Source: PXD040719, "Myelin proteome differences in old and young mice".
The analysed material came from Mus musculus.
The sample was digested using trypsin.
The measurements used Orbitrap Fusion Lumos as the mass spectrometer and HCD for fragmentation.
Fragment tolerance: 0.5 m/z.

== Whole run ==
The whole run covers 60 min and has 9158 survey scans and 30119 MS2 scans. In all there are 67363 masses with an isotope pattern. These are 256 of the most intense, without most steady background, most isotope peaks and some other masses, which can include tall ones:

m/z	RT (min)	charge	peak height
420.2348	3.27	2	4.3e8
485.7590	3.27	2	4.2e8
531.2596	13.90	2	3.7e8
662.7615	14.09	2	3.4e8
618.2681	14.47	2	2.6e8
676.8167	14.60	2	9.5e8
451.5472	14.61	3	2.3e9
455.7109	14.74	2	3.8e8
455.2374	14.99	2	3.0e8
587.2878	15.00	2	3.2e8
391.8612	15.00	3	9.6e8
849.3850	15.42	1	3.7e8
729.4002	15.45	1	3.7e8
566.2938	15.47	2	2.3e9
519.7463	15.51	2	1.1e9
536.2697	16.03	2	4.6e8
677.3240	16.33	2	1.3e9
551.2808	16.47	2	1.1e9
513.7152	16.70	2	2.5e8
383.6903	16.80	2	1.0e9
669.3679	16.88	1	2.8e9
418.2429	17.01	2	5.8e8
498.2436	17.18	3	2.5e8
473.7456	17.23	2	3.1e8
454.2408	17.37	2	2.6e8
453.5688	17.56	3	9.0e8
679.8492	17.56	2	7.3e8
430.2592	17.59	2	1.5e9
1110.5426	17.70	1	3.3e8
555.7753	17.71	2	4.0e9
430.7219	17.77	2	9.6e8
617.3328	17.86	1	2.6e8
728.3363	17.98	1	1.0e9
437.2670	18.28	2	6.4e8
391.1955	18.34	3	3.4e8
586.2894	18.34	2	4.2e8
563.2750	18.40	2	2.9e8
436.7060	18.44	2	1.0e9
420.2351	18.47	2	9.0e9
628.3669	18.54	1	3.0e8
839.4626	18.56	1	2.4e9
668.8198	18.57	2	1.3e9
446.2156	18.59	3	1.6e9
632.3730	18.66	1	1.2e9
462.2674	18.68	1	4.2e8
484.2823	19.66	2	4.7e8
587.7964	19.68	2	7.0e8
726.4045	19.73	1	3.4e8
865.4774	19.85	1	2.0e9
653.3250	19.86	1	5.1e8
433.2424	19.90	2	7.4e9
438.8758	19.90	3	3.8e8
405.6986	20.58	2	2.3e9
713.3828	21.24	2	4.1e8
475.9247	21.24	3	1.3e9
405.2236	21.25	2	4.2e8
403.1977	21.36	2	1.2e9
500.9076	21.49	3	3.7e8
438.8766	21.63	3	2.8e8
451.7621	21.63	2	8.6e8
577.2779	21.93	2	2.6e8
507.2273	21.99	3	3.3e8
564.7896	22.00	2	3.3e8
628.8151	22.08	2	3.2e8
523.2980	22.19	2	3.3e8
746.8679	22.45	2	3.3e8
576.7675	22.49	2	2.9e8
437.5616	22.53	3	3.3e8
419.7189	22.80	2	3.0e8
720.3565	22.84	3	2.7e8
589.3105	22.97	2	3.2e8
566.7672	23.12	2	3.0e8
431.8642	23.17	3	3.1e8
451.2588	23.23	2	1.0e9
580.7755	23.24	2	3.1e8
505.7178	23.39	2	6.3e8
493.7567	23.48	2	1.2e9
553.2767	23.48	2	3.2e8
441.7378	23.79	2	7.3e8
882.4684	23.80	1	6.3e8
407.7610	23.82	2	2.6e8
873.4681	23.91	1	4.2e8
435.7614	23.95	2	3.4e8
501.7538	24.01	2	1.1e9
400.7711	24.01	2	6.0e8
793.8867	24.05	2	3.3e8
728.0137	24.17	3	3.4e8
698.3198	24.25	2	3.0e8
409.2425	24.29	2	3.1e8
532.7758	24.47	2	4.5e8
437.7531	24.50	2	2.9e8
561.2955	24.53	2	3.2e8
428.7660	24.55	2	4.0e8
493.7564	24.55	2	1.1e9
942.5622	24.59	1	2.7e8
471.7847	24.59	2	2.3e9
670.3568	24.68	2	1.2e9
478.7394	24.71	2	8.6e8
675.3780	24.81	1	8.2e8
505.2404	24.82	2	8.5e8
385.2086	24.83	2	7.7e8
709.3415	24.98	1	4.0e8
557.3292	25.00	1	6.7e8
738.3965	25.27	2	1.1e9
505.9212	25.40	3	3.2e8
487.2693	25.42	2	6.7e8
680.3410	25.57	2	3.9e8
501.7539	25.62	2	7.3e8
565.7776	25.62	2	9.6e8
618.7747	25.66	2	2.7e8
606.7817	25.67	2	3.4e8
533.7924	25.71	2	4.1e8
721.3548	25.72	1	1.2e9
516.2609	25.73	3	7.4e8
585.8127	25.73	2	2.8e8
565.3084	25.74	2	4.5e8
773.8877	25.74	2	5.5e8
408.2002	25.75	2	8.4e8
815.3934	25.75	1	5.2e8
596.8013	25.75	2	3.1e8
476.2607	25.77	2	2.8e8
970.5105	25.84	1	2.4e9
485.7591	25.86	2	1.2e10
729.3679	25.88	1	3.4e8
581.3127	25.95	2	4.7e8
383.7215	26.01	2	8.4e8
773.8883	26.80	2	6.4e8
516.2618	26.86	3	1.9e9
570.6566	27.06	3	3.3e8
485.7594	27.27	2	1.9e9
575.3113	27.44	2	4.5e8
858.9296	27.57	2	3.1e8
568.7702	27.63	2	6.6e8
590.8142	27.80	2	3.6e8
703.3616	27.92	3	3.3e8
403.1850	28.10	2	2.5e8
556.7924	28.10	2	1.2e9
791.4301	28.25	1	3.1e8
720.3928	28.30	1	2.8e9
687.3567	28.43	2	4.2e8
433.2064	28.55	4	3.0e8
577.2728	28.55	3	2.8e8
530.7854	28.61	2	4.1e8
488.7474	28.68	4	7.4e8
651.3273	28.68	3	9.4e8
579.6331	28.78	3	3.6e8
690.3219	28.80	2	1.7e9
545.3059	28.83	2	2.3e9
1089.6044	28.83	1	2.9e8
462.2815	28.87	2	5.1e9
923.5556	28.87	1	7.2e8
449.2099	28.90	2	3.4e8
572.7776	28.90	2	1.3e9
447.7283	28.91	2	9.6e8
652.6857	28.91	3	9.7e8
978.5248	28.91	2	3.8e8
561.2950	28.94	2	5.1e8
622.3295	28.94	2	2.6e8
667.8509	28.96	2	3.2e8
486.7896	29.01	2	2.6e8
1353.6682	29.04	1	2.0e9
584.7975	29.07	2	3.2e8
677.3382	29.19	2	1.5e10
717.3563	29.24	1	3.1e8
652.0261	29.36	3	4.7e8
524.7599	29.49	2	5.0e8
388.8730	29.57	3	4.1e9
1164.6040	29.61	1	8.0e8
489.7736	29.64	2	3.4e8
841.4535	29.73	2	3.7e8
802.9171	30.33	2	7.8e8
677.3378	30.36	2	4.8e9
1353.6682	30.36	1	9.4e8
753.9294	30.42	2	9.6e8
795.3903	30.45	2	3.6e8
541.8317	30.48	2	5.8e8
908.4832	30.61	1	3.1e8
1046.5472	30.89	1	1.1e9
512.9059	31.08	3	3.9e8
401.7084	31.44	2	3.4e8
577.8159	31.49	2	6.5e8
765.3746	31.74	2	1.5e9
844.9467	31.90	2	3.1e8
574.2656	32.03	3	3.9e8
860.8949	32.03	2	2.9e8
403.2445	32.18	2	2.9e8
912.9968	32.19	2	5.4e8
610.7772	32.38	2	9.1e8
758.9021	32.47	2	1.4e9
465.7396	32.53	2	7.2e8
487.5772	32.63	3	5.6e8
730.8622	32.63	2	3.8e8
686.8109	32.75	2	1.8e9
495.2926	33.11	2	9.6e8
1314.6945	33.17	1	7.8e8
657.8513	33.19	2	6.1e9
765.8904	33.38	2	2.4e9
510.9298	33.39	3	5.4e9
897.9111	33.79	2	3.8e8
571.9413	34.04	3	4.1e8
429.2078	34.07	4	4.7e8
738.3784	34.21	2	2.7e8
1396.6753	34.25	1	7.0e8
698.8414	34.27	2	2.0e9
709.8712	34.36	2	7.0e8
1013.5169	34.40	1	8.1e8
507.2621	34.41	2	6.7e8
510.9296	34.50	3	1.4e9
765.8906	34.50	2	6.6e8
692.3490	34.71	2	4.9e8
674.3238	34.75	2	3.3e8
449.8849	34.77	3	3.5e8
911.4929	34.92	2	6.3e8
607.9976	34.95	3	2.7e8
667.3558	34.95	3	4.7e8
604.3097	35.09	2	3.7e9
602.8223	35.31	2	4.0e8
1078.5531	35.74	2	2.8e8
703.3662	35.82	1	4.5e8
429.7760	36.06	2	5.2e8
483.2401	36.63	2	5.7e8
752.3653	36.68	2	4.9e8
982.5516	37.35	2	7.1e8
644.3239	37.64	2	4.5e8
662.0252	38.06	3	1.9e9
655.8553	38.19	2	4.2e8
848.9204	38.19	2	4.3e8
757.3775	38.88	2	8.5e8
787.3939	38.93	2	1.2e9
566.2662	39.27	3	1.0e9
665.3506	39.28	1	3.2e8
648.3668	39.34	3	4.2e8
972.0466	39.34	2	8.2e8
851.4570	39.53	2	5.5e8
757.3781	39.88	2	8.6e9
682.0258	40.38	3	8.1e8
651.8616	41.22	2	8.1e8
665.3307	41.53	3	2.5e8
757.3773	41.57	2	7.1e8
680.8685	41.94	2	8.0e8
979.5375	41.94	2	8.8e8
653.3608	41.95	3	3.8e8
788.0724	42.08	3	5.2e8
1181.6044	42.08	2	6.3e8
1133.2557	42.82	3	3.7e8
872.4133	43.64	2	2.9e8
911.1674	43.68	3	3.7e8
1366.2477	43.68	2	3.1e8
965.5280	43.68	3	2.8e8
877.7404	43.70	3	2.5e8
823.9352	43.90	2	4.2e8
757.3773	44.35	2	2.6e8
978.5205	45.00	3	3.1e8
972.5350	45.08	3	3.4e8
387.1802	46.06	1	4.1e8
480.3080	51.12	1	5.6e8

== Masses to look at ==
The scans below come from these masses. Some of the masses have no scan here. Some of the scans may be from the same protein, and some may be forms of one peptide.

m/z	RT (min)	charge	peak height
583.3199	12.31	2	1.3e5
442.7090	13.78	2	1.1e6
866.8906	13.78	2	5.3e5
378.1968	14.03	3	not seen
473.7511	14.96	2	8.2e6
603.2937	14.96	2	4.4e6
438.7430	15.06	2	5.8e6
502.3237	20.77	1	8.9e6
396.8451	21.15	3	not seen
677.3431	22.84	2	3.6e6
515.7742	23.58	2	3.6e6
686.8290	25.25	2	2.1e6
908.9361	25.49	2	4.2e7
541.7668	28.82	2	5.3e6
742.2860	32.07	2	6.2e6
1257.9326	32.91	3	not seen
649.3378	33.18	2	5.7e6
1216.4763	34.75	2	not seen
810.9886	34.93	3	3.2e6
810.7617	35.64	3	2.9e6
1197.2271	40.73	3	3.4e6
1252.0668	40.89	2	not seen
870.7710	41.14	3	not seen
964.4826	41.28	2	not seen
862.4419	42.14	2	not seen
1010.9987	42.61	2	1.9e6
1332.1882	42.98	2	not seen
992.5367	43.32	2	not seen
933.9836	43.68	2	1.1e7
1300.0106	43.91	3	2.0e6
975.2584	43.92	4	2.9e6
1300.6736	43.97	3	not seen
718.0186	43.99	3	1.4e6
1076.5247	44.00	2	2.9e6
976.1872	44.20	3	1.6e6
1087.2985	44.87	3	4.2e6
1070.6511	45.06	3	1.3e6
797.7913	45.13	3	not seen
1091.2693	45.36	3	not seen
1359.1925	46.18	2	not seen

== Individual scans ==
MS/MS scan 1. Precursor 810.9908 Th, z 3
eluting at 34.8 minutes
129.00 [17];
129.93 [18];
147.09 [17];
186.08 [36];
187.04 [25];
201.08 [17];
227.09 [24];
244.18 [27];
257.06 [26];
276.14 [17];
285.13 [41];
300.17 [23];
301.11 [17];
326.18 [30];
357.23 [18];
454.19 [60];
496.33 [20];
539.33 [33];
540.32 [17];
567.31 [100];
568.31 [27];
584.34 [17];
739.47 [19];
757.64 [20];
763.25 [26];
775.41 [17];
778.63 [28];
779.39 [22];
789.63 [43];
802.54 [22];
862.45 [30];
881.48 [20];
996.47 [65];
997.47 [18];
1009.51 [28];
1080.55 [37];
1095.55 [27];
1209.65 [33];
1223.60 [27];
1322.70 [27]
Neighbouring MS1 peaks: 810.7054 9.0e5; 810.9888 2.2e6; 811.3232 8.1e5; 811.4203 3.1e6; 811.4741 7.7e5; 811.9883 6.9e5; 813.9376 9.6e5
Peaks accounted for: y1 = 147.09, y2 = 276.14, y7 = 778.63, y8 = 881.48, y9 = 996.47, y10 = 1095.55, b2 = 186.08, b7 = 763.25, y9 13C = 997.47
Match: NADMSEDMQQDAVDCATQAMEK, 90%
Source protein: Dynein light chain 2, cytoplasmic (Dynll2, Q9D0M5)

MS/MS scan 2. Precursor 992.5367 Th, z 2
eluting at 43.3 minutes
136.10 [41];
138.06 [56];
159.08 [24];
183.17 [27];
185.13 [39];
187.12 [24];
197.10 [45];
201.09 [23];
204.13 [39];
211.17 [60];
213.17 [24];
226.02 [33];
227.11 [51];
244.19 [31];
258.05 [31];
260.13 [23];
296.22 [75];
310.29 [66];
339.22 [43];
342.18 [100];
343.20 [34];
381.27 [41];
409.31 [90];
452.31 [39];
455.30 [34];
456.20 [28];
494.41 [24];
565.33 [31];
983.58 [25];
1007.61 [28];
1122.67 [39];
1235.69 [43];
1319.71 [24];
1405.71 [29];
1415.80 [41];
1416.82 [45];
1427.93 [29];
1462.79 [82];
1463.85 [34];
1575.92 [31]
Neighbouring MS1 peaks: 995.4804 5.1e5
Peaks accounted for: y2 = 260.13, y9 = 1007.61, y10 = 1122.67, y11 = 1235.69, y13 = 1405.71, y14 = 1462.79, y15 = 1575.92, b2 = 211.17, b3 = 310.29, b4 = 409.31, a2 = 183.17, a5 = 494.41, prec-H2O^2+ = 983.58, y14 13C = 1463.85
Match: LPVVIGGLLDVDCSEDVIK, 99%
Source protein: Clathrin heavy chain 1 (Cltc, Q68FD5)

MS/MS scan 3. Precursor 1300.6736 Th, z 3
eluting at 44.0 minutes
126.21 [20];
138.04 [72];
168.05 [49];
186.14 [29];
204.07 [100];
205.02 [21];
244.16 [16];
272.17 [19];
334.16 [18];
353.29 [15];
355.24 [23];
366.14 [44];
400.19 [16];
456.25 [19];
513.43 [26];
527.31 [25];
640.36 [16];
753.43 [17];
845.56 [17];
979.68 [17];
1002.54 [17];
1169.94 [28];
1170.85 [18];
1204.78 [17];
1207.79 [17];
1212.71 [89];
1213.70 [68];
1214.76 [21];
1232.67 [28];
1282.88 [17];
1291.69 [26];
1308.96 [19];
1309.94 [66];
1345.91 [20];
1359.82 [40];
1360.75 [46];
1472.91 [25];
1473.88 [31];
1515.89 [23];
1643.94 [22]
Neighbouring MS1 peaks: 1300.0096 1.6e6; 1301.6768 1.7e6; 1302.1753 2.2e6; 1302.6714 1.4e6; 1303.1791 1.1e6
Peaks accounted for: y8 = 1002.54, y10 = 1212.71, y11 = 1359.82, y12 = 1472.91, y21^2+ = 1169.94, b3 = 334.16, b8 = 845.56, b11 = 1204.78
Match: FADVLGLEEETLGSVPSPACALLLLFPLTAQHENFR picked at isotope +2, 35%; else FADVLGLEEETLGSVPSPACALLLLFPLTAQHEN(deam)FR picked at isotope +1, 10%; else FADVLGLEEETLGSVPSPACALLLLFPLTAQ(deam)HENFR picked at isotope +1, 10%
A deamidated peptide is hard to tell from a heavier isotope of the unmodified one.
Source protein: Ubiquitin carboxyl-terminal hydrolase isozyme L1 (Uchl1, Q9R0P9), if the peptide is right

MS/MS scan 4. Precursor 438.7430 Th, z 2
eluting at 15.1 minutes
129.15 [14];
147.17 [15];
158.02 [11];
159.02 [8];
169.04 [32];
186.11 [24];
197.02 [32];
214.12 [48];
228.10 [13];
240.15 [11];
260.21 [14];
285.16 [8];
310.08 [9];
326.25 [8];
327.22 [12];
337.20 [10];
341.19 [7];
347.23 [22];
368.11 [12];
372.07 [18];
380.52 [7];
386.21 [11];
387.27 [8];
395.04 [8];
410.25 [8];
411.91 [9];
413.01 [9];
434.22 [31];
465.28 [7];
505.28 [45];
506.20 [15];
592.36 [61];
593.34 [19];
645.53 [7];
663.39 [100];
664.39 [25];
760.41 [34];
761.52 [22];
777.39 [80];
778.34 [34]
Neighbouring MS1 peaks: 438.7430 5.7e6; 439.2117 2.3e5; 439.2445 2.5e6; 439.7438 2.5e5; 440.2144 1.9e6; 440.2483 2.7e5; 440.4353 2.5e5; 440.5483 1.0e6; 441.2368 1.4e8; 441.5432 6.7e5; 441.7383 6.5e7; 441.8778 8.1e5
Peaks accounted for: y1 = 147.17, y2 = 260.21, y3 = 347.23, y4 = 434.22, y5 = 505.28, y6 = 592.36, y7 = 663.39, y8 = 777.39, b2 = 214.12, b3 = 285.16, b4 = 372.07, y1-H2O = 129.15, y7-H2O = 645.53, y8-NH3 = 760.41, b2-NH3 = 197.02, a2 = 186.11, y5 13C = 506.20, y6 13C = 593.34, y7 13C = 664.39, y8 13C = 778.34
Match: VNASASSLK, 99%
Source protein: Fascin (Fscn1, Q61553)

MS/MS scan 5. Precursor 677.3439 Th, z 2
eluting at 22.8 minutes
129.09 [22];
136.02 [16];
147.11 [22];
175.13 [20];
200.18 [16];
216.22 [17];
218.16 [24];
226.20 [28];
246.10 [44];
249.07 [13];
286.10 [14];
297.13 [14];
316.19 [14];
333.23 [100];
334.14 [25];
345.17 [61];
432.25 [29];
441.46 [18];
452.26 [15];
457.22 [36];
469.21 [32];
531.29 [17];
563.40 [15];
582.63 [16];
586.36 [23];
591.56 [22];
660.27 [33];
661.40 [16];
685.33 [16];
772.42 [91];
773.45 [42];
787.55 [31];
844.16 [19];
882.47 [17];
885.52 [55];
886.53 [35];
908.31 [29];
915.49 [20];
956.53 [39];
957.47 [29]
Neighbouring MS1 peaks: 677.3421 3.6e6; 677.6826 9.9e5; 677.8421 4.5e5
Peaks accounted for: y1 = 175.13, y4 = 457.22, y5 = 586.36, y6 = 685.33, y7 = 772.42, y8 = 885.52, y9 = 956.53, y11^2+ = 591.56, b5 = 469.21, y2-NH3 = 286.10, b5-NH3 = 452.26, y7 13C = 773.45, y8 13C = 886.53, y9 13C = 957.47
Match: DGPQAISVEGPQR, 99%
Source protein: Tenascin XB (Tnxb, A0A5F8MPH8)

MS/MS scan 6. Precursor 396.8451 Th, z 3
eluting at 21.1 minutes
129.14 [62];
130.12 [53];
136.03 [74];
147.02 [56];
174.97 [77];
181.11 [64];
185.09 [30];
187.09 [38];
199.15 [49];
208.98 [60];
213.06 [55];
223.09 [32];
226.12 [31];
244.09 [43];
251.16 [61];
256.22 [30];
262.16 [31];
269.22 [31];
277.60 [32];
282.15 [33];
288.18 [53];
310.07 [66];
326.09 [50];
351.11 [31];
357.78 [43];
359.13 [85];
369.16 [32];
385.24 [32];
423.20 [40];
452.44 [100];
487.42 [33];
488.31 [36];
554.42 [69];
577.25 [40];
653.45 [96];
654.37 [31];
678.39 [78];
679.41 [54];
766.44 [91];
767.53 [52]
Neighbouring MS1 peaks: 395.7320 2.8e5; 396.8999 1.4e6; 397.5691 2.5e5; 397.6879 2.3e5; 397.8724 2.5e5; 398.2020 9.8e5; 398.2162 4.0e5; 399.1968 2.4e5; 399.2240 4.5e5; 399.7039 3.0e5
Peaks accounted for: y1 = 174.97, y4 = 554.42, y5^2+ = 351.11, y7^2+ = 452.44, b4 = 385.24, a2 = 187.09
Match: LTAVCM(ox)ECFR, 99%
Source protein: Thymidine kinase, cytosolic (Tk1, P04184)

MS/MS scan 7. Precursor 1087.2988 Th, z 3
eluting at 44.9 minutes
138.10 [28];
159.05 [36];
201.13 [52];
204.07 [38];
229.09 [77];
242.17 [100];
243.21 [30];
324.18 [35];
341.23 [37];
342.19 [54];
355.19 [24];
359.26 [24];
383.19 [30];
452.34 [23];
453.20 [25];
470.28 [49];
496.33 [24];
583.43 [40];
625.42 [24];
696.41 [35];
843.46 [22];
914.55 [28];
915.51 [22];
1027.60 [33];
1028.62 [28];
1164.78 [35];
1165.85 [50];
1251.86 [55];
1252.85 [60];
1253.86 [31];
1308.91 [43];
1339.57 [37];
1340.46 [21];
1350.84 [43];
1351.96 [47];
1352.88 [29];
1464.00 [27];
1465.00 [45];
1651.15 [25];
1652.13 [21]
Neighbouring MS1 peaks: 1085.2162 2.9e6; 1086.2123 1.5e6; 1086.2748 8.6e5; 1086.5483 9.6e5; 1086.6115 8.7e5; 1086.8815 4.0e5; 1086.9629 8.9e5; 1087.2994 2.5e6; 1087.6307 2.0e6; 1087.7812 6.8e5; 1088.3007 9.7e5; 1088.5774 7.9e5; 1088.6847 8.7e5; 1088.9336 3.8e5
Peaks accounted for: y10 = 1164.78, y11 = 1251.86, y12 = 1350.84, y13 = 1464.00, b2 = 229.09, b3 = 342.19, b4 = 470.28, b5 = 583.43, y3-NH3 = 355.19, b3-H2O = 324.18, b4-H2O = 452.34, b4-NH3 = 453.20, a2 = 201.13, imm(W) = 159.05
Match: EVLQLPDVALEAFALWLVSPLLEVQLKPK picked at isotope +1, 85%
Source protein: FERM domain-containing protein 8 (Frmd8, Q3UFK8)

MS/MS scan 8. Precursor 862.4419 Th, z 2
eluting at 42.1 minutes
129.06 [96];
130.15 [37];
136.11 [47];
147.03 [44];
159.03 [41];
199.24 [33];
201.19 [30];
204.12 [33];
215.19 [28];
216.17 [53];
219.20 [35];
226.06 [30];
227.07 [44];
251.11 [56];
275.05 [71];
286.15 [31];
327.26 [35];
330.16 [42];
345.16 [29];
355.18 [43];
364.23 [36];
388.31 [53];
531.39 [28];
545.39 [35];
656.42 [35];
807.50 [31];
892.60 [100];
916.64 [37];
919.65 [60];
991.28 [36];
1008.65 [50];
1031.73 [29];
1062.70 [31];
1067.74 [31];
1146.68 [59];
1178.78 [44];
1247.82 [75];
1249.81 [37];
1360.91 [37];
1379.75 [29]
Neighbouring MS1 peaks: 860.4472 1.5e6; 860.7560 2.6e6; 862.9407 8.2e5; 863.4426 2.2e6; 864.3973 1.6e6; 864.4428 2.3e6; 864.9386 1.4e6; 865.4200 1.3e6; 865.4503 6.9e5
Peaks accounted for: y1 = 147.03, y2 = 204.12, y3 = 275.05, y4 = 388.31, y9 = 916.64, y10 = 1031.73, y11 = 1178.78, y12 = 1249.81, b2 = 216.17, b3 = 345.16, b5 = 545.39, b7 = 807.50, y1-H2O = 129.06, b2-NH3 = 199.24, b3-H2O = 327.26
Match: SKEEAFDAICQLIAGK picked at isotope +1, 99%
Source protein: Tubulin polymerization-promoting protein family member 3 (Tppp3, Q9CRB6)

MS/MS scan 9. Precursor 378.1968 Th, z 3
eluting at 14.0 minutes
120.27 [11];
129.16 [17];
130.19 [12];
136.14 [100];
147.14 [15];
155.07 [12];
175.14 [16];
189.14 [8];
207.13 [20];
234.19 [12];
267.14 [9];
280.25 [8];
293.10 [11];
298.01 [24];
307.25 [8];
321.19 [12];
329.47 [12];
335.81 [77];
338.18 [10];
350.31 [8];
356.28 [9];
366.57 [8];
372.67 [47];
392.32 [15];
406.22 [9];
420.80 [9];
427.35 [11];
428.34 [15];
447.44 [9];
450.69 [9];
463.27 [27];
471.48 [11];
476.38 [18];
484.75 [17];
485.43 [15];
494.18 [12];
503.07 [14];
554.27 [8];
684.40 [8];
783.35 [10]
Peaks accounted for: y1 = 147.14, y2 = 234.19, y3^2+ = 175.14, y4 = 463.27, y8^2+ = 503.07, b4^2+ = 267.14, b7^2+ = 450.69, y1-H2O = 129.16, b5^2+ or y8^3+ = 335.81, prec-H2O^3+ = 372.67, imm(Y) = 136.14
Match: QYIKHNDSK, 98%
Source protein: Atlastin-1 (Atl1, Q8BH66)

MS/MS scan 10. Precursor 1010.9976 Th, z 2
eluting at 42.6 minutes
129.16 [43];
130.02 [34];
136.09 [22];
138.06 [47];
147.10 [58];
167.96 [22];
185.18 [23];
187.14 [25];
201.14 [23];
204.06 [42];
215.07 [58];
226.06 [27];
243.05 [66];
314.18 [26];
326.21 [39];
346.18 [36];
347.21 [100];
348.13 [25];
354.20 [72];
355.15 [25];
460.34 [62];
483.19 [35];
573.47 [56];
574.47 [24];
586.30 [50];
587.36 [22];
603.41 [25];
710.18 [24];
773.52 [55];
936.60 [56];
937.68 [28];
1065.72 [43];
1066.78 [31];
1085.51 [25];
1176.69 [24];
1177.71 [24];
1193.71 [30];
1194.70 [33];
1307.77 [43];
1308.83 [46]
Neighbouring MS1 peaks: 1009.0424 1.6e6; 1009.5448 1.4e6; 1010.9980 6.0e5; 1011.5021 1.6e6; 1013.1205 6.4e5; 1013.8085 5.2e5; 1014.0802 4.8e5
Peaks accounted for: y1 = 147.10, y3 = 347.21, y4 = 460.34, y5 = 573.47, y7 = 773.52, y8 = 936.60, y9 = 1065.72, y10 = 1193.71, y11 = 1307.77, b3 = 354.20, b4 = 483.19, b5 = 586.30, b9 = 1085.51, y1-H2O = 129.16, y10-NH3 = 1176.69, a3 = 326.21, imm(Y) = 136.09, b3 13C = 355.15, y5 13C = 574.47, b5 13C = 587.36, y8 13C = 937.68, y9 13C = 1066.78
Match: (pyro)-QEIECQNQEYSLLLSIK, 99%
Source protein: Keratin, type I cytoskeletal 9 (KRT9, P35527, Homo sapiens) (or a close relative), a common contaminant

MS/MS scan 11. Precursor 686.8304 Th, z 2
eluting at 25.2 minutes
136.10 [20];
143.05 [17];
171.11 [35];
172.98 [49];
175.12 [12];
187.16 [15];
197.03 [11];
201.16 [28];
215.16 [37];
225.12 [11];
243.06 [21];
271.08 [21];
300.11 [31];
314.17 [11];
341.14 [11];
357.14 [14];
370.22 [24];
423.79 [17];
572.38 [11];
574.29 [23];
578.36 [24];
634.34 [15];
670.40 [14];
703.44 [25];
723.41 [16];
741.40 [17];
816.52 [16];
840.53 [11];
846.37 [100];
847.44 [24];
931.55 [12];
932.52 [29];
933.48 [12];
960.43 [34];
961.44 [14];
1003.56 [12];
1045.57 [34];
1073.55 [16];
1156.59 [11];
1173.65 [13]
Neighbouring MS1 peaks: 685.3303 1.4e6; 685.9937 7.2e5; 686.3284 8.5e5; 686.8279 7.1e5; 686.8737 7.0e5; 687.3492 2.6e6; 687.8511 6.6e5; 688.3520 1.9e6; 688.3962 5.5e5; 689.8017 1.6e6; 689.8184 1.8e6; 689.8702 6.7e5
Peaks accounted for: y1 = 175.12, y5 = 634.34, y7 = 846.37, y7^2+ = 423.79, y8 = 960.43, y9 = 1073.55, b2 = 171.11, b3 = 300.11, y2-NH3 = 271.08, a2 = 143.05, y7 13C = 847.44, y8 13C = 961.44
Match: VAELNPDENCIR, 99%
Source protein: Sulfide:quinone oxidoreductase, mitochondrial (Sqor, Q9R112)

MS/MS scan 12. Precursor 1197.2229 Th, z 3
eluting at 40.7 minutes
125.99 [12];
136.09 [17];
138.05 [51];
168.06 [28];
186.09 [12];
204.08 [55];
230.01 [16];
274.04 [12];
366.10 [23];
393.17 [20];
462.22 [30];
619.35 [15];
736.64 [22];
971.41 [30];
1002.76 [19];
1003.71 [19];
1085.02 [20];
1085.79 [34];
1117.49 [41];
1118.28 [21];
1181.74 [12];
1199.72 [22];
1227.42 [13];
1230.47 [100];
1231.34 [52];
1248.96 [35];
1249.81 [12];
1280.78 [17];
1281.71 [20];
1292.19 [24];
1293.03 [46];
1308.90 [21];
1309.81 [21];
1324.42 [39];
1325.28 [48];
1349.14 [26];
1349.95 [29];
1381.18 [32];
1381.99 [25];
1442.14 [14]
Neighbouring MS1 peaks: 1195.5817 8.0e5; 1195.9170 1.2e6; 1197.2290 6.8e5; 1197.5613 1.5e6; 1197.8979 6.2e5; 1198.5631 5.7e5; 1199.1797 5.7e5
Peaks accounted for: y5 = 619.35, y20^2+ = 1117.49, y22^2+ = 1230.47, y24^2+ = 1324.42, y25^2+ = 1381.18, b2 = 230.01, b3 = 393.17, b10 = 1227.42, b4-H2O = 462.22, imm(Y) = 136.09
Match: NDYSYWLSTPEPMPM(ox)SMAPISGDN(deam)IRPFISR, 25%; else NDYSYWLSTPEPMPMSM(ox)APISGDN(deam)IRPFISR, 20%; else NDYSYWLSTPEPM(ox)PMSMAPISGDN(deam)IRPFISR, 20%; else NDYSYWLSTPEP(ox)MPMSMAPISGDN(deam)IRPFISR, 10%
These differ only in where the modification sits.
Source protein: Collagen alpha-1(IV) chain (Col4a1, P02463), if the peptide is right

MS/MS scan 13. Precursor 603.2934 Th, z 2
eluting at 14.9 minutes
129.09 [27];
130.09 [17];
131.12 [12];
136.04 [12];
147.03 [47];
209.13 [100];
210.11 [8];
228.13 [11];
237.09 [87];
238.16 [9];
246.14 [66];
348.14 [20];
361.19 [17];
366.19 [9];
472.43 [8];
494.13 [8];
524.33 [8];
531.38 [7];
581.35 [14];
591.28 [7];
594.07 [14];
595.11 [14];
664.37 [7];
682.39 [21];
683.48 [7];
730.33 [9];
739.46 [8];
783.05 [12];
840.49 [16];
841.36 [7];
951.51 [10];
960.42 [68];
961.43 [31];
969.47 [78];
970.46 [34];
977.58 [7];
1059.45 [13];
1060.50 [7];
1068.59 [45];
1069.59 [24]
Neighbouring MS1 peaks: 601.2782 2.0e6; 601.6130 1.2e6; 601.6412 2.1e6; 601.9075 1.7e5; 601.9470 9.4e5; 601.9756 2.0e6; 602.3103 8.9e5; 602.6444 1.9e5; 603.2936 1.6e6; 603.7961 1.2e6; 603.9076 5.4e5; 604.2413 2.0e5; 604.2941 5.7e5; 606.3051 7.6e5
Peaks accounted for: y1 = 147.03, y2 = 246.14, y3 = 361.19, y4 = 524.33, y6 = 739.46, y7 = 840.49, y8 = 969.47, y9 = 1068.59, b2 = 237.09, b3 = 366.19, b5 = 581.35, b6 = 682.39, b8 = 960.42, b9 = 1059.45, y1-H2O = 129.09, y2-H2O = 228.13, y8-H2O = 951.51, b3-H2O = 348.14, b6-H2O = 664.37, a2 = 209.13, prec-H2O^2+ = 594.07, prec-NH3^2+ = 595.11, imm(Y) = 136.04, b6 13C = 683.48, y7 13C = 841.36, b8 13C = 961.43, y8 13C = 970.46, b9 13C = 1060.50, y9 13C = 1069.59
Match: HVETNTYDVK, 99%
Source protein: Advillin (Avil, O88398)

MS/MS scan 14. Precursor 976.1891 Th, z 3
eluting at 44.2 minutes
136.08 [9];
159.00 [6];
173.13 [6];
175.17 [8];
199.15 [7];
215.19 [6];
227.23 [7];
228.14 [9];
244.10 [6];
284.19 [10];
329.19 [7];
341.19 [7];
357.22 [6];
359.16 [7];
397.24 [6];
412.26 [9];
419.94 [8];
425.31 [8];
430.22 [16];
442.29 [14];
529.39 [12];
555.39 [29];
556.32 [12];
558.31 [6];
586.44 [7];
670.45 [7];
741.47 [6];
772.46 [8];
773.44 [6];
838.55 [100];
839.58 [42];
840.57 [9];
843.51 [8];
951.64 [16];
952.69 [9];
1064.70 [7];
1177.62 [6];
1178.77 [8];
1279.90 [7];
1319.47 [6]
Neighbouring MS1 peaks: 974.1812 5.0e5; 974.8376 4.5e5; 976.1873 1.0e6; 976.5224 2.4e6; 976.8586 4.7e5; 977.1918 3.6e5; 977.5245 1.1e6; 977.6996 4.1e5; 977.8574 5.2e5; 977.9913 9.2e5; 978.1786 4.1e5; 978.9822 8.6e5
Peaks accounted for: y1 = 175.17, y3^2+ = 173.13, y4 = 442.29, y5 = 555.39, y6 = 670.45, y7 = 741.47, y8 = 838.55, y8^2+ = 419.94, y9 = 951.64, y10 = 1064.70, y11 = 1178.77, y12 = 1279.90, b4 = 359.16, b5 = 430.22, b6 = 529.39, b7 = 586.44, b8 = 772.46, b9 = 843.51, y4-NH3 = 425.31, b4-H2O = 341.19, b5-H2O = 412.26, b23-H2O^2+ = 1177.62, a7 = 558.31, imm(Y) = 136.08, y5 13C = 556.32, y8 13C = 839.58, y9 13C = 952.69
Match: AADTAVGWALGYMLNLTNLIPADLPGLR, 99%
Source protein: Ectonucleoside triphosphate diphosphohydrolase 2 (Entpd2, O55026)

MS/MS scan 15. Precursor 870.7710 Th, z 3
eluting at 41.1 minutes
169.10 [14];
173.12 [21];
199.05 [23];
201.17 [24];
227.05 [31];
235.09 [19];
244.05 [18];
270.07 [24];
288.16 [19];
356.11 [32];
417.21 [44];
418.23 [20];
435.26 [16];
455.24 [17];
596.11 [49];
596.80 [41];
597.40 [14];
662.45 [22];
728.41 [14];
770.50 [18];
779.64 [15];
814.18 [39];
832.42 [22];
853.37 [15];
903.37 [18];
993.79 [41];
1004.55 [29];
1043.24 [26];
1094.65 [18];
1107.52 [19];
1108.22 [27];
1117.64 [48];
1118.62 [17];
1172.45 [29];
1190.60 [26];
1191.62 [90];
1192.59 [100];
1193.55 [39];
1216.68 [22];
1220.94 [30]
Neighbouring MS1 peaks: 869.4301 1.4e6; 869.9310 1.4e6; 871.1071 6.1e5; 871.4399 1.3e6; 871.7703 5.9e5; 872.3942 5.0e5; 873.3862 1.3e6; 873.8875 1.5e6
Peaks accounted for: y8 = 832.42, y9 = 903.37, y10 = 1004.55, y11 = 1117.64, y12 = 1216.68, y15^2+ = 779.64, y19^2+ = 993.79, y20^2+ = 1043.24, y21^2+ = 1107.52, y22^2+ = 1172.45, y23^2+ = 1220.94, y23^3+ = 814.18, y15-H2O^2+ = 770.50, y5-H2O or a6 = 597.40, y11 13C = 1118.62
Match: VAPEEVSEVIFGHVLTAGCGQNPTR, 99%
Source protein: Acetyl-CoA acetyltransferase, cytosolic (Acat2, Q8CAY6)

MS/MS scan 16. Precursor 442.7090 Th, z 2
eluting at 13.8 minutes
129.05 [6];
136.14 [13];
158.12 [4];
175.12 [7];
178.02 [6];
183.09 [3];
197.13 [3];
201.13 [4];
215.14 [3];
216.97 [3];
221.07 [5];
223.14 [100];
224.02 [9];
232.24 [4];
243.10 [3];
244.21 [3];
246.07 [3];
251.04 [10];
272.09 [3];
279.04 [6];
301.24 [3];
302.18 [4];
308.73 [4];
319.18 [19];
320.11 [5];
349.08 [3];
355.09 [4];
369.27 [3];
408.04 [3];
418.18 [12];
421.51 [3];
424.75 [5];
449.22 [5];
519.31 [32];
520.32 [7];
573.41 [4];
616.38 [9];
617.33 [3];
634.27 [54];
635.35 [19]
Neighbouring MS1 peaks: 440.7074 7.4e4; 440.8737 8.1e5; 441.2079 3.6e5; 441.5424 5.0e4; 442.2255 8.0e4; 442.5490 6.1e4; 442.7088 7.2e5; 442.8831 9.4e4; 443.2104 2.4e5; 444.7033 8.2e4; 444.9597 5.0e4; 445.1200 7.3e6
Peaks accounted for: y1 = 175.12, y2 = 232.24, y3 = 319.18, y4 = 418.18, y5 = 519.31, y6 = 634.27, b2 = 251.04, y1-NH3 = 158.12, y2-NH3 = 215.14, y3-H2O = 301.24, y3-NH3 = 302.18, y6-H2O = 616.38, b4-H2O = 449.22, a2 = 223.14, imm(Y) = 136.14, y5 13C = 520.32, y6 13C = 635.35
Match: SYDTVSGR, 99%
Source protein: a variant or close relative of Band 4.1-like protein 3 (Epb41l3, Q9WV92)

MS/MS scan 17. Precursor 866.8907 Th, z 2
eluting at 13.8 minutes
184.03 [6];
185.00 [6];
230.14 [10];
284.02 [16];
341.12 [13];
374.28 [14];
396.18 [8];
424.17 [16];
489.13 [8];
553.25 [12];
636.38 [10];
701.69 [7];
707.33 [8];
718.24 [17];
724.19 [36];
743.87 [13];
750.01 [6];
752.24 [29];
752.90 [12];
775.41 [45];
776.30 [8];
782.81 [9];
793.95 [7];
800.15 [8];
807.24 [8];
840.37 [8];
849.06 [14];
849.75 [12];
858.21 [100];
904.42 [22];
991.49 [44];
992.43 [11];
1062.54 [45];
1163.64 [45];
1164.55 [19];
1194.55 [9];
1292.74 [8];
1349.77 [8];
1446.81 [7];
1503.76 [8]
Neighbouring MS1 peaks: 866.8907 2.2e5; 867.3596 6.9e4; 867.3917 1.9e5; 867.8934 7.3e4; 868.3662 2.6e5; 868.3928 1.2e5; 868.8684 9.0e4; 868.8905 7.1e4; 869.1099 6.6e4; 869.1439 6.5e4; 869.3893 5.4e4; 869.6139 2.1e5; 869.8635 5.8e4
Peaks accounted for: y3 = 374.28, y4 = 489.13, y7 = 718.24, y8 = 775.41, y9 = 904.42, y10 = 991.49, y11 = 1062.54, y12 = 1163.64, y13 = 1292.74, y14 = 1349.77, y15 = 1446.81, y15^2+ = 724.19, y16 = 1503.76, y16^2+ = 752.24, b2 = 230.14, y17-H2O^2+ = 793.95, b5-NH3 = 424.17, b6-NH3 = 553.25, prec-H2O^2+ = 858.21, y8 13C = 776.30, y10 13C = 992.43, y12 13C = 1164.55
Match: QTGPGETASEGGTADQAR, 99%
Source protein: Cystin 1 (Cys1, A0A0R4J216)

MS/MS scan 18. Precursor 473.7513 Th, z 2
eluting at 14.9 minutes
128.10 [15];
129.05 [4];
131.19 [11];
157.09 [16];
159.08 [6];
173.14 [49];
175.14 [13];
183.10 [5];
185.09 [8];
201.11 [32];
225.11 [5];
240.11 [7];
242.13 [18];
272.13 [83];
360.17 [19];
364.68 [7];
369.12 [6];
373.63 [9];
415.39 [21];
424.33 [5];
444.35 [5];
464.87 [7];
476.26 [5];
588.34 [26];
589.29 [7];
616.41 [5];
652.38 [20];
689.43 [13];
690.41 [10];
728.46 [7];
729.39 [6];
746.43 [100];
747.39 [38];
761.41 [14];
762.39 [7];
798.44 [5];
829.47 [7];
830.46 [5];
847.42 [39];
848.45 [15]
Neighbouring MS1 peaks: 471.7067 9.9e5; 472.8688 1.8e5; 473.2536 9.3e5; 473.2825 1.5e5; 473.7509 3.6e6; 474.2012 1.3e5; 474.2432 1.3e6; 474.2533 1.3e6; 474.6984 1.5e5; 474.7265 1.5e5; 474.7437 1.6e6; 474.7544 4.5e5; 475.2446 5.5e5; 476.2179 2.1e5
Peaks accounted for: y1 = 175.14, y3 = 360.17, y5 = 588.34, y6 = 689.43, y7 = 746.43, y7^2+ = 373.63, y8 = 847.42, y8^2+ = 424.33, b2 = 201.11, y1-H2O = 157.09, y2-NH3 = 272.13, y7-H2O = 728.46, y7-H2O^2+ = 364.68, y8-H2O = 829.47, y8-H2O^2+ = 415.39, b2-H2O = 183.10, b3-H2O = 240.11, a2 = 173.14, a5 = 444.35, prec-H2O^2+ = 464.87, y5 13C = 589.29, y7 13C = 747.39, y8 13C = 848.45
Match: VTGTLDANR, 95%
Source protein: Fascin (Fscn1, Q61553)

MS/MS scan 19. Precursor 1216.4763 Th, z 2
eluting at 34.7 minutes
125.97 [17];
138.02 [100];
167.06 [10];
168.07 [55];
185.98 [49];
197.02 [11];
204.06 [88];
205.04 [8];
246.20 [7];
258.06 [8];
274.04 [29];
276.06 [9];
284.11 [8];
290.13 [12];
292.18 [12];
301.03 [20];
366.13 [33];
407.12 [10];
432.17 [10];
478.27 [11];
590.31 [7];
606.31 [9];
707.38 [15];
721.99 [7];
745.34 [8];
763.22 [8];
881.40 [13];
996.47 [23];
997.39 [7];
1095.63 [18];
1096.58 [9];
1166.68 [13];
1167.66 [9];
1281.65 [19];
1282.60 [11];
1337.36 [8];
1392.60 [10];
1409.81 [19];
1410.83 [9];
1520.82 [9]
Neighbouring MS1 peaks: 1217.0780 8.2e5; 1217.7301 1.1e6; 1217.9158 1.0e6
Peaks accounted for: y2 = 276.06, y3 = 407.12, y4 = 478.27, y5 = 606.31, y6 = 707.38, y8 = 881.40, y9 = 996.47, y10 = 1095.63, y11 = 1166.68, y12 = 1281.65, y13 = 1409.81, b2 = 185.98, b3 = 301.03, b4 = 432.17, b7 = 763.22, y2-H2O = 258.06, y13-NH3 = 1392.60, y14-NH3 = 1520.82, b2-H2O = 168.07, b3-NH3 = 284.11, b7-H2O = 745.34, y9 13C = 997.39, y10 13C = 1096.58, y11 13C = 1167.66, y12 13C = 1282.60, y13 13C = 1410.83
Match: NADMSEDMQQDAVDCATQAMEK picked at isotope +1, 75%; else NADMSEDMQ(deam)QDAVDCATQAMEK, 10%
Source protein: Dynein light chain 2, cytoplasmic (Dynll2, Q9D0M5)

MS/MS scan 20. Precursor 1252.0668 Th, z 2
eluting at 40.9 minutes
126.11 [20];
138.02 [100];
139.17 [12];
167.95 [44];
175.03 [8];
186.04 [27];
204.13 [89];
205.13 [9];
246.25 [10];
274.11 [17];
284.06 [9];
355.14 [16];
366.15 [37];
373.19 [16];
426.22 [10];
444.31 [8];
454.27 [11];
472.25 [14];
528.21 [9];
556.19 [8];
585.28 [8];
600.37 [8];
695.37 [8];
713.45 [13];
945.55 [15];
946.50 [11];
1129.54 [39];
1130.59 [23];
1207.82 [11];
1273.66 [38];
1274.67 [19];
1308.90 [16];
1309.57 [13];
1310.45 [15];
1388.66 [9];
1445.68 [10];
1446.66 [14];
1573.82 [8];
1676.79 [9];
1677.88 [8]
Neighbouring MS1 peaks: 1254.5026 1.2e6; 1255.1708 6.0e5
Peaks accounted for: y1 = 175.03, y4 = 556.19, y7 = 945.55, y9 = 1129.54, y11 = 1273.66, y12 = 1388.66, y13 = 1445.68, y14 = 1573.82, y15 = 1676.79, b4 = 373.19, b5 = 472.25, b6 = 600.37, b7 = 713.45, b3-H2O = 284.06, b4-H2O = 355.14, b5-H2O = 454.27, b7-H2O = 695.37, a3 = 274.11, a5 = 444.31, y7 13C = 946.50, y9 13C = 1130.59, y11 13C = 1274.67, y15 13C = 1677.88
Match: EGDAVQLLCQGDGSPSPEYSFFR picked at isotope +1, 99%
Source protein: Basal cell adhesion molecule (Bcam, Q9R069)

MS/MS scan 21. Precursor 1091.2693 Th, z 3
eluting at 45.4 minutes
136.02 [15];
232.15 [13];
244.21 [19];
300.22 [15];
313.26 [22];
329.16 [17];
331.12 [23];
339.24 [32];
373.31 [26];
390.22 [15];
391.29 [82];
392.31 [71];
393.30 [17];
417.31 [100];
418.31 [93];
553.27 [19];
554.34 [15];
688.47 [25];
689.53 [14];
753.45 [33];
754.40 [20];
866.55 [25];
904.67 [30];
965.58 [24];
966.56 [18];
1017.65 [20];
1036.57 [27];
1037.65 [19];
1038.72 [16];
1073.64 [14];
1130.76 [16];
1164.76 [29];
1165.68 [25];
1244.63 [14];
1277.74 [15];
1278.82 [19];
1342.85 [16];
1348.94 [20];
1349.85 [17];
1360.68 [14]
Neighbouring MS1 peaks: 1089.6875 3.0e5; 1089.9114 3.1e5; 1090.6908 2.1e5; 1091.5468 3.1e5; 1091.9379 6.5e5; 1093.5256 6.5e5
Peaks accounted for: y2 = 244.21, y3 = 331.12, y6 = 688.47, y8 = 904.67, y9 = 1017.65, y10 = 1130.76, y12 = 1342.85, y23^2+ = 1277.74, b3 = 329.16, y3-H2O = 313.26, imm(Y) = 136.02, y6 13C = 689.53
Match: SLQWTTVATFLYAEVFAVLLLCIPFISPK picked at isotope +1, 90%
Source protein: B-cell receptor-associated protein 31 (Bcap31, Q61335)

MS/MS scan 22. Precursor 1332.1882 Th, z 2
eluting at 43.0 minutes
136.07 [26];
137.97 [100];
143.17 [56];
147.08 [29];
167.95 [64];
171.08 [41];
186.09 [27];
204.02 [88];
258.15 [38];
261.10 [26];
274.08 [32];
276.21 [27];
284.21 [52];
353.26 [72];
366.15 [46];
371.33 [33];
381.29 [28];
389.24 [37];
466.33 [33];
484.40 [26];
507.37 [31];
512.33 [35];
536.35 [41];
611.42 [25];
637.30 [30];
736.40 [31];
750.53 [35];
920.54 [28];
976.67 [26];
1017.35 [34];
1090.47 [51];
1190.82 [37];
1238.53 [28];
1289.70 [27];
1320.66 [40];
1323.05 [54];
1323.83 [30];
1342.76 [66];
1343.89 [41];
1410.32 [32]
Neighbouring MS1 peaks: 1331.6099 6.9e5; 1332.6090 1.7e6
Peaks accounted for: y1 = 147.08, y2 = 276.21, y3 = 389.24, y4 = 536.35, y5 = 637.30, y6 = 750.53, y12 = 1320.66, b2 = 171.08, b3 = 284.21, b4 = 371.33, b5 = 484.40, b12 = 1342.76, y2-H2O = 258.15, b4-H2O = 353.26, b5-H2O = 466.33, a2 = 143.17, prec-H2O^2+ = 1323.05, b12 13C = 1343.89
Match: GIISILDEECLRPGEATDLTFLEK picked at isotope +1, 90%
Source protein: Unconventional myosin-Ic (Myo1c, Q9WTI7)

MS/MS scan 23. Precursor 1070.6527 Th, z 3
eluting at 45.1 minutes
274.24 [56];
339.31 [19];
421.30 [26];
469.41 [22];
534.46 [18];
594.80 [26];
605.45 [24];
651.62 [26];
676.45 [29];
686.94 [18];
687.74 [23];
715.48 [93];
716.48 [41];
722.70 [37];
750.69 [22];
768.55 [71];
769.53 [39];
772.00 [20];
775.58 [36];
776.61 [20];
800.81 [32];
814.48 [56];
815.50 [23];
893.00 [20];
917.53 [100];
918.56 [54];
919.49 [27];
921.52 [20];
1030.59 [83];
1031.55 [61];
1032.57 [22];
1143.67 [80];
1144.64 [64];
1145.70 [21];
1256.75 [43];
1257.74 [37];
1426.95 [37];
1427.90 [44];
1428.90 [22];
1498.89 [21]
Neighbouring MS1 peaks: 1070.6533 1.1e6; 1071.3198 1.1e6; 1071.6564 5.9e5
Peaks accounted for: y2 = 274.24, y6 = 715.48, y7 = 814.48, y8 = 917.53, y9 = 1030.59, y10 = 1143.67, y11 = 1256.75, y13 = 1426.95, b5 = 469.41, b8 = 768.55, b12^2+ = 594.80, b13^2+ = 651.62, b14^2+ = 686.94, b15^2+ = 722.70, b16^2+ = 772.00, b17^2+ = 800.81, b19^2+ = 893.00, b20^2+ = 921.52, y6 13C = 716.48, b8 13C = 769.53, y7 13C = 815.50, y8 13C = 918.56, y9 13C = 1031.55, y10 13C = 1144.64, y11 13C = 1257.74
Match: AGKLVSLVPPLLLAAVGLAGLLLLCVPTQDVR, 99%
Source protein: Ectonucleoside triphosphate diphosphohydrolase 2 (Entpd2, O55026)

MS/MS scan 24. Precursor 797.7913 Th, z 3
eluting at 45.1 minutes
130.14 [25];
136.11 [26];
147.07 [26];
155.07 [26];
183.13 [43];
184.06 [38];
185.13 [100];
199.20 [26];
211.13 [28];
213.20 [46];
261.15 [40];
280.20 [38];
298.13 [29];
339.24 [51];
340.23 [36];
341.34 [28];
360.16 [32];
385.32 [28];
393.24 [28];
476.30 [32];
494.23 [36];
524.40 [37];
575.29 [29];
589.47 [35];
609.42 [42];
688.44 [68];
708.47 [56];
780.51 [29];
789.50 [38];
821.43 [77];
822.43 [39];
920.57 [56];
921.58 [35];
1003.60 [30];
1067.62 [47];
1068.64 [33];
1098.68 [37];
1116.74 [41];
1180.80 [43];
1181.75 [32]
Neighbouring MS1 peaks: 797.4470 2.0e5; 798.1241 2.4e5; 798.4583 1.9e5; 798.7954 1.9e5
Peaks accounted for: y1 = 147.07, y4 = 494.23, y5 = 609.42, y6 = 708.47, y7 = 821.43, y8 = 920.57, y9 = 1067.62, y10 = 1180.80, b2 = 213.20, b4 = 385.32, b6 = 589.47, b7 = 688.44, b8^2+ = 393.24, b11 = 1098.68, y1-NH3 = 130.14, a2 = 185.13, y7 13C = 822.43, y8 13C = 921.58, y9 13C = 1068.64, y10 13C = 1181.75
Match: VIGDFGVPISILIM(ox)VLVDSFIK, 99%
Source protein: Band 3 anion transport protein (Slc4a1, P04919)

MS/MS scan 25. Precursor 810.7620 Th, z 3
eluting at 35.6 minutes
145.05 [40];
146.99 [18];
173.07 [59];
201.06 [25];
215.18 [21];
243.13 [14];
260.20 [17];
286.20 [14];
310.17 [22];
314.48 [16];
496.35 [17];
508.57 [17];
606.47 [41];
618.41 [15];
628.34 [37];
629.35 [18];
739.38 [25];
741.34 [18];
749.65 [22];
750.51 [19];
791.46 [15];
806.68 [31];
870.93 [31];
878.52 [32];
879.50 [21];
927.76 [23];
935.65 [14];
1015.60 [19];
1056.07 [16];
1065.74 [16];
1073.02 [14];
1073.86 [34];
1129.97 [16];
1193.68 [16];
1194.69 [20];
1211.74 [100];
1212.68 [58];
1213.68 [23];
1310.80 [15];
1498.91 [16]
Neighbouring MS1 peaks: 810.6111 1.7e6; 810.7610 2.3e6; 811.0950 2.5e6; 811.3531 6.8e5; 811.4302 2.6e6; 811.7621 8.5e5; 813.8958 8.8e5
Peaks accounted for: y1 = 146.99, y2 = 260.20, y6 = 618.41, y7 = 749.65, y8 = 878.52, y9 = 1015.60, y9^2+ = 508.57, y11 = 1211.74, y11^2+ = 606.47, y12 = 1310.80, y14 = 1498.91, y15^2+ = 806.68, y17^2+ = 870.93, y18^2+ = 927.76, y21^2+ = 1073.02, y22^2+ = 1129.97, b2 = 173.07, b3 = 286.20, b19^2+ = 935.65, y2-NH3 = 243.13, y11-H2O = 1193.68, y11-NH3 = 1194.69, a2 = 145.05, a9 = 791.46, y8 13C = 879.50, y11 13C = 1212.68
Match: TAIGSFNGALSTVPVHEMGTTVIK, 99%
Source protein: Acetyl-CoA acetyltransferase, cytosolic (Acat2, Q8CAY6)

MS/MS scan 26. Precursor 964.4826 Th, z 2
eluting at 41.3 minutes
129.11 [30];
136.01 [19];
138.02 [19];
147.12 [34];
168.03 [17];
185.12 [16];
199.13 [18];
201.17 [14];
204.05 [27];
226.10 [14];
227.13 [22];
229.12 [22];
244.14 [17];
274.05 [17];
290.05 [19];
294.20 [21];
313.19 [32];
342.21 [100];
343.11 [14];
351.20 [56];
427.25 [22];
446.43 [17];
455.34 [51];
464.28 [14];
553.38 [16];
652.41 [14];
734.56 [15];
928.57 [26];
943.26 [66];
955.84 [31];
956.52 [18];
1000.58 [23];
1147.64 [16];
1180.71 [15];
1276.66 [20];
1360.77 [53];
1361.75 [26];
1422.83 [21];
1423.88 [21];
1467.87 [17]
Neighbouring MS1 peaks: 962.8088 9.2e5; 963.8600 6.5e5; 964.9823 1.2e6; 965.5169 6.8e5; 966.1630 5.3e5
Peaks accounted for: y1 = 147.12, y2 = 294.20, y3 = 351.20, y4 = 464.28, y6 = 652.41, y8 = 928.57, b2 = 313.19, b8 = 1000.58, b9 = 1147.64, b10 = 1276.66, a1 = 129.11, prec-H2O^2+ = 955.84
Match: (carb)-IRPGEFEQFESTIGFK, 45%
Source protein: Band 4.1-like protein 3 (Epb41l3, Q9WV92), if the peptide is right

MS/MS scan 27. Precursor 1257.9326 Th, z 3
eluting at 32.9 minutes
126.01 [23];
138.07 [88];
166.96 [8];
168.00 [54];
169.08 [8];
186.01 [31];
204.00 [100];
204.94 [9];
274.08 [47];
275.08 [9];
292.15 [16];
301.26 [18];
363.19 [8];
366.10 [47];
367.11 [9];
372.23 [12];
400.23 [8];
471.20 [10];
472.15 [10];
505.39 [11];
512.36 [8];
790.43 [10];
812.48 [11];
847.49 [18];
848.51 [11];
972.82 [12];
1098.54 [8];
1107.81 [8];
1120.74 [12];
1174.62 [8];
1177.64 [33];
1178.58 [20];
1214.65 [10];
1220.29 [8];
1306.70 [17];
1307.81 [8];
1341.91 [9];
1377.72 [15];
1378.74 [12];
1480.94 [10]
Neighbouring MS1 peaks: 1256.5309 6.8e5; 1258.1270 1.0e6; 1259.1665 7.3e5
Peaks accounted for: y5 = 505.39, y8 = 790.43, y9 = 847.49, y12 = 1120.74, y13 = 1177.64, y14 = 1306.70, y15 = 1377.72, b9 = 812.48, b12 = 1174.62, y4-H2O = 400.23, b6-H2O = 471.20, y9 13C = 848.51, y13 13C = 1178.58, y14 13C = 1307.81, y15 13C = 1378.74
Match: SGGASEPLLPHQPSLETQLYCGQAEGGSEGPSTSGTLK picked at isotope +1, 60%
Source protein: Band 3 anion transport protein (Slc4a1, P04919), if the peptide is right

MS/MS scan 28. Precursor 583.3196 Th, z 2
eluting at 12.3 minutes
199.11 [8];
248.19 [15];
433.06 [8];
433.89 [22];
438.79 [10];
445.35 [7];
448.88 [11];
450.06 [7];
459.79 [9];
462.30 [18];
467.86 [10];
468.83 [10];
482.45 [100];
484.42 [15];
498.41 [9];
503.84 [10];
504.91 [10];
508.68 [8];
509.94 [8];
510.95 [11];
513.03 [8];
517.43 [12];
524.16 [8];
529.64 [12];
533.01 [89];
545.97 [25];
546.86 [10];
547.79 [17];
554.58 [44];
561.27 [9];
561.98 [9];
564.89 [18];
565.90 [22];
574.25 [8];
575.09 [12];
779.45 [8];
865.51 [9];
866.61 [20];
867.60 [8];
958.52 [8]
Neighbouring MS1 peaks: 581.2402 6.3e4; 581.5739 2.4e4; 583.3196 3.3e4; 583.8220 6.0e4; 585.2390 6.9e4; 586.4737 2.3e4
Peaks accounted for: none
Match: no confident match

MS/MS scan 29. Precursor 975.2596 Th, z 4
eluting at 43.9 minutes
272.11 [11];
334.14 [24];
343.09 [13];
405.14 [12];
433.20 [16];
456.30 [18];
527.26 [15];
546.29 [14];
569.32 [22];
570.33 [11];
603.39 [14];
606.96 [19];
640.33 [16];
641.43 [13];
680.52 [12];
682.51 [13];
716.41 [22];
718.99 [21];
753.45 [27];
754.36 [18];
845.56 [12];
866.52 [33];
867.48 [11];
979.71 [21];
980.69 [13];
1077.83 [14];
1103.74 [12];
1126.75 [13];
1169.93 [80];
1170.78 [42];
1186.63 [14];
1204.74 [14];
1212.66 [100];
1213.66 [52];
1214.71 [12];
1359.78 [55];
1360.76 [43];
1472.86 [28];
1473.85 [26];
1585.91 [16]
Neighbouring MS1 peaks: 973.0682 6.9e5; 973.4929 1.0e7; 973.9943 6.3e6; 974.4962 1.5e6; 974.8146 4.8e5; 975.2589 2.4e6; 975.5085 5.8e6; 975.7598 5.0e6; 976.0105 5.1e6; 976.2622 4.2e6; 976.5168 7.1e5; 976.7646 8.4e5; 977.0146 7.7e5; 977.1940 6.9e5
Peaks accounted for: y10 = 1212.66, y10^2+ = 606.96, y11 = 1359.78, y12 = 1472.86, y13 = 1585.91, y19^2+ = 1077.83, y19^3+ = 718.99, y21^2+ = 1169.93, b3 = 334.14, b4 = 433.20, b5 = 546.29, b6 = 603.39, b7 = 716.41, b8 = 845.56, b11-H2O = 1186.63, y11^2+ or y18-H2O^3+ = 680.52, b11 or b24-H2O^2+ = 1204.74, y11 13C = 1360.76, y12 13C = 1473.85
Match: FADVLGLEEETLGSVPSPACALLLLFPLTAQHENFR, 90%
Source protein: Ubiquitin carboxyl-terminal hydrolase isozyme L1 (Uchl1, Q9R0P9)

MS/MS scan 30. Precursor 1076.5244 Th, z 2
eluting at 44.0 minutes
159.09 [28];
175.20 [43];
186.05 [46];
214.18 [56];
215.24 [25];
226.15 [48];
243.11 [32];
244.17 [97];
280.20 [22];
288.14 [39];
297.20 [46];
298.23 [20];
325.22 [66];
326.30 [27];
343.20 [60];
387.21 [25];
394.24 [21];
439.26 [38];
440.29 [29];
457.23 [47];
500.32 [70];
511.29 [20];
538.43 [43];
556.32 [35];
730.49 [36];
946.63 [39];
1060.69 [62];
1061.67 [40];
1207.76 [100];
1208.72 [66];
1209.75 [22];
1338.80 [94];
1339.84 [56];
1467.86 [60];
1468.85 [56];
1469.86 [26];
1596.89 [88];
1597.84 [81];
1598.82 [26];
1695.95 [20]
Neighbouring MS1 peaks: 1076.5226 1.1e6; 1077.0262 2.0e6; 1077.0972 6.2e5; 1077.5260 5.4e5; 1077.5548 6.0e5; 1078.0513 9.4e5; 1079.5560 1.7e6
Peaks accounted for: y1 = 175.20, y2 = 288.14, y3 = 387.21, y4 = 500.32, y6 = 730.49, y8 = 946.63, y9 = 1060.69, y10 = 1207.76, y11 = 1338.80, y12 = 1467.86, y13 = 1596.89, y14 = 1695.95, b2 = 244.17, b3 = 343.20, b4 = 457.23, b5 = 556.32, b2-H2O = 226.15, b3-H2O = 325.22, b4-H2O = 439.26, b5-H2O = 538.43, y9 13C = 1061.67, y10 13C = 1208.72, y11 13C = 1339.84, y12 13C = 1468.85, y13 13C = 1597.84
Match: ENVNVEEMFNCITELVLR, 99%
Source protein: Ras-related protein Rab-35 (Rab35, Q6PHN9)

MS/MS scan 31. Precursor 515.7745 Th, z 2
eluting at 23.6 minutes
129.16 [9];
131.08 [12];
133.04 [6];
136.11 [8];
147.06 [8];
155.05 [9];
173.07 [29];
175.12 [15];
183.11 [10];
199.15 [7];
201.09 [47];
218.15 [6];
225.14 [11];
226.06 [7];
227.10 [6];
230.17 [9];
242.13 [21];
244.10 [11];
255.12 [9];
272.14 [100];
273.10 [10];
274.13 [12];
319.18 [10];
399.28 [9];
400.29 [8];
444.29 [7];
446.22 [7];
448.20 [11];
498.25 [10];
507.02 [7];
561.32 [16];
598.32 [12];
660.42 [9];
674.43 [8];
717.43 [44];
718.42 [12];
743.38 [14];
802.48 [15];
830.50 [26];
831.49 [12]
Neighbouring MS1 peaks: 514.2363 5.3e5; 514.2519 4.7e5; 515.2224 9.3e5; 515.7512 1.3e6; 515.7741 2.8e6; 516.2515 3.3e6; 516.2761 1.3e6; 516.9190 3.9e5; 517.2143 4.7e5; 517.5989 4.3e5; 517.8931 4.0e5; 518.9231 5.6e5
Peaks accounted for: y1 = 147.06, y3 = 319.18, y4 = 448.20, y5 = 561.32, y6 = 660.42, y7 = 717.43, y8 = 830.50, b2 = 201.09, y1-H2O = 129.16, y2-H2O = 244.10, y5-H2O^2+ = 272.14, b2-H2O = 183.11, a2 = 173.07, prec-H2O^2+ = 507.02, y7 13C = 718.42, y8 13C = 831.49
Match: AEIGVIEGDK, 99%
Source protein: Advillin (Avil, O88398)

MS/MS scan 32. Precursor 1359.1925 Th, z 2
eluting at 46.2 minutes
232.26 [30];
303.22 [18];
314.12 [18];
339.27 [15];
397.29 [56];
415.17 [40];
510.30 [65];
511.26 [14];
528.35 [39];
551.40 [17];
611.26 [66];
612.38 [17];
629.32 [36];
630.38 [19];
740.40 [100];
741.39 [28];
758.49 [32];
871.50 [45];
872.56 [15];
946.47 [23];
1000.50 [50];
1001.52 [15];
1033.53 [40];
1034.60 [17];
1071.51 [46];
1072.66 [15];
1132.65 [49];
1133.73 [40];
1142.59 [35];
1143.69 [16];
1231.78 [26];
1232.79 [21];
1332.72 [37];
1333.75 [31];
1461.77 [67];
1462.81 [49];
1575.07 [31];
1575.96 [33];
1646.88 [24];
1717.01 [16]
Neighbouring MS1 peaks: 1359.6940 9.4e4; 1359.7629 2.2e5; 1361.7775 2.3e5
Peaks accounted for: none
Match: unidentified

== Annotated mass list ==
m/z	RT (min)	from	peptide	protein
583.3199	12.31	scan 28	unlabelled	-
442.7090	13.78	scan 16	SYDTVSGR	a variant or close relative of Epb41l3
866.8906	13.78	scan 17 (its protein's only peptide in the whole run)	QTGPGETASEGGTADQAR	Cys1 (rests on one peptide)
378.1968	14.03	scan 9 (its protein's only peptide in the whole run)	QYIKHNDSK	Atl1 (rests on one peptide)
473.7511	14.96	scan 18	VTGTLDANR	Fscn1
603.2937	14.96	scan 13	HVETNTYDVK	Avil
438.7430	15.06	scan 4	VNASASSLK	Fscn1
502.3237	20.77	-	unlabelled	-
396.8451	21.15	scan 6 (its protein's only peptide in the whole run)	LTAVCM(ox)ECFR	Tk1 (rests on one peptide)
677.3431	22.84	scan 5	DGPQAISVEGPQR	Tnxb
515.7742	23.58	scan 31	AEIGVIEGDK	Avil
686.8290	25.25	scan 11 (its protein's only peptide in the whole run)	VAELNPDENCIR	Sqor (rests on one peptide)
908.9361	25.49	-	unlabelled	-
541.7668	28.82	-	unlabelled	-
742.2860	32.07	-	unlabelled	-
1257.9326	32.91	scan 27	SGGASEPLLPHQPSLETQLYCGQAEGGSEGPSTSGTLK picked at isotope +1 (uncertain)	Slc4a1, if the peptide is right
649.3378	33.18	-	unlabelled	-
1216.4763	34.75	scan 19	NADMSEDMQQDAVDCATQAMEK picked at isotope +1 (modification uncertain)	Dynll2
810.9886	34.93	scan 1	NADMSEDMQQDAVDCATQAMEK	Dynll2
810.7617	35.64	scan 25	TAIGSFNGALSTVPVHEMGTTVIK	Acat2
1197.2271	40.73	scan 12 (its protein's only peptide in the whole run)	NDYSYWLSTPEPMPM(ox)SMAPISGDN(deam)IRPFISR (only a guess)	Col4a1, if the peptide is right (rests on one peptide)
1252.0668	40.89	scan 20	EGDAVQLLCQGDGSPSPEYSFFR picked at isotope +1	Bcam
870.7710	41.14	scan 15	VAPEEVSEVIFGHVLTAGCGQNPTR	Acat2
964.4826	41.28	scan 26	(carb)-IRPGEFEQFESTIGFK (only a guess)	Epb41l3, if the peptide is right
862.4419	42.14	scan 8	SKEEAFDAICQLIAGK picked at isotope +1	Tppp3
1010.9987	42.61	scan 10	(pyro)-QEIECQNQEYSLLLSIK	KRT9 of Homo sapiens (or a close relative), a contaminant
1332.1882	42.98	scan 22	GIISILDEECLRPGEATDLTFLEK picked at isotope +1	Myo1c
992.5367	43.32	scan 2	LPVVIGGLLDVDCSEDVIK	Cltc
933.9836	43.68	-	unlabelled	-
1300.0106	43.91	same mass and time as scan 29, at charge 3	FADVLGLEEETLGSVPSPACALLLLFPLTAQHENFR	Uchl1
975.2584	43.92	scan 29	FADVLGLEEETLGSVPSPACALLLLFPLTAQHENFR	Uchl1
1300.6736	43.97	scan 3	FADVLGLEEETLGSVPSPACALLLLFPLTAQHENFR picked at isotope +2 (only a guess)	Uchl1, if the peptide is right
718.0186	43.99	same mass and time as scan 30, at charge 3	ENVNVEEMFNCITELVLR	Rab35
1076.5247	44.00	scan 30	ENVNVEEMFNCITELVLR	Rab35
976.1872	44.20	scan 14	AADTAVGWALGYMLNLTNLIPADLPGLR	Entpd2
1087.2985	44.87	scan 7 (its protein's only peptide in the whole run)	EVLQLPDVALEAFALWLVSPLLEVQLKPK picked at isotope +1	Frmd8 (rests on one peptide)
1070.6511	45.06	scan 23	AGKLVSLVPPLLLAAVGLAGLLLLCVPTQDVR	Entpd2
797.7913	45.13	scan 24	VIGDFGVPISILIM(ox)VLVDSFIK	Slc4a1
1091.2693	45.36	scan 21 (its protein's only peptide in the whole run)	SLQWTTVATFLYAEVFAVLLLCIPFISPK picked at isotope +1	Bcap31 (rests on one peptide)
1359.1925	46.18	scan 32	unlabelled	-

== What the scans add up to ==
- Scans 4 and 18: 2 peptides of Fascin (Fscn1, Q61553). These scans cover residues 33-41 and 400-408 of its 493 residues.
- Scans 13 and 31: 2 peptides of Advillin (Avil, O88398). These scans cover residues 125-134 and 203-212 of its 819 residues.
- Scans 14 and 23: 2 peptides of Ectonucleoside triphosphate diphosphohydrolase 2 (Entpd2, O55026). These scans cover residues 2-33 and 429-456 of its 495 residues.
- Scans 15 and 25: 2 peptides of Acetyl-CoA acetyltransferase, cytosolic (Acat2, Q8CAY6). These scans cover residues 16-39 and 47-71 of its 397 residues.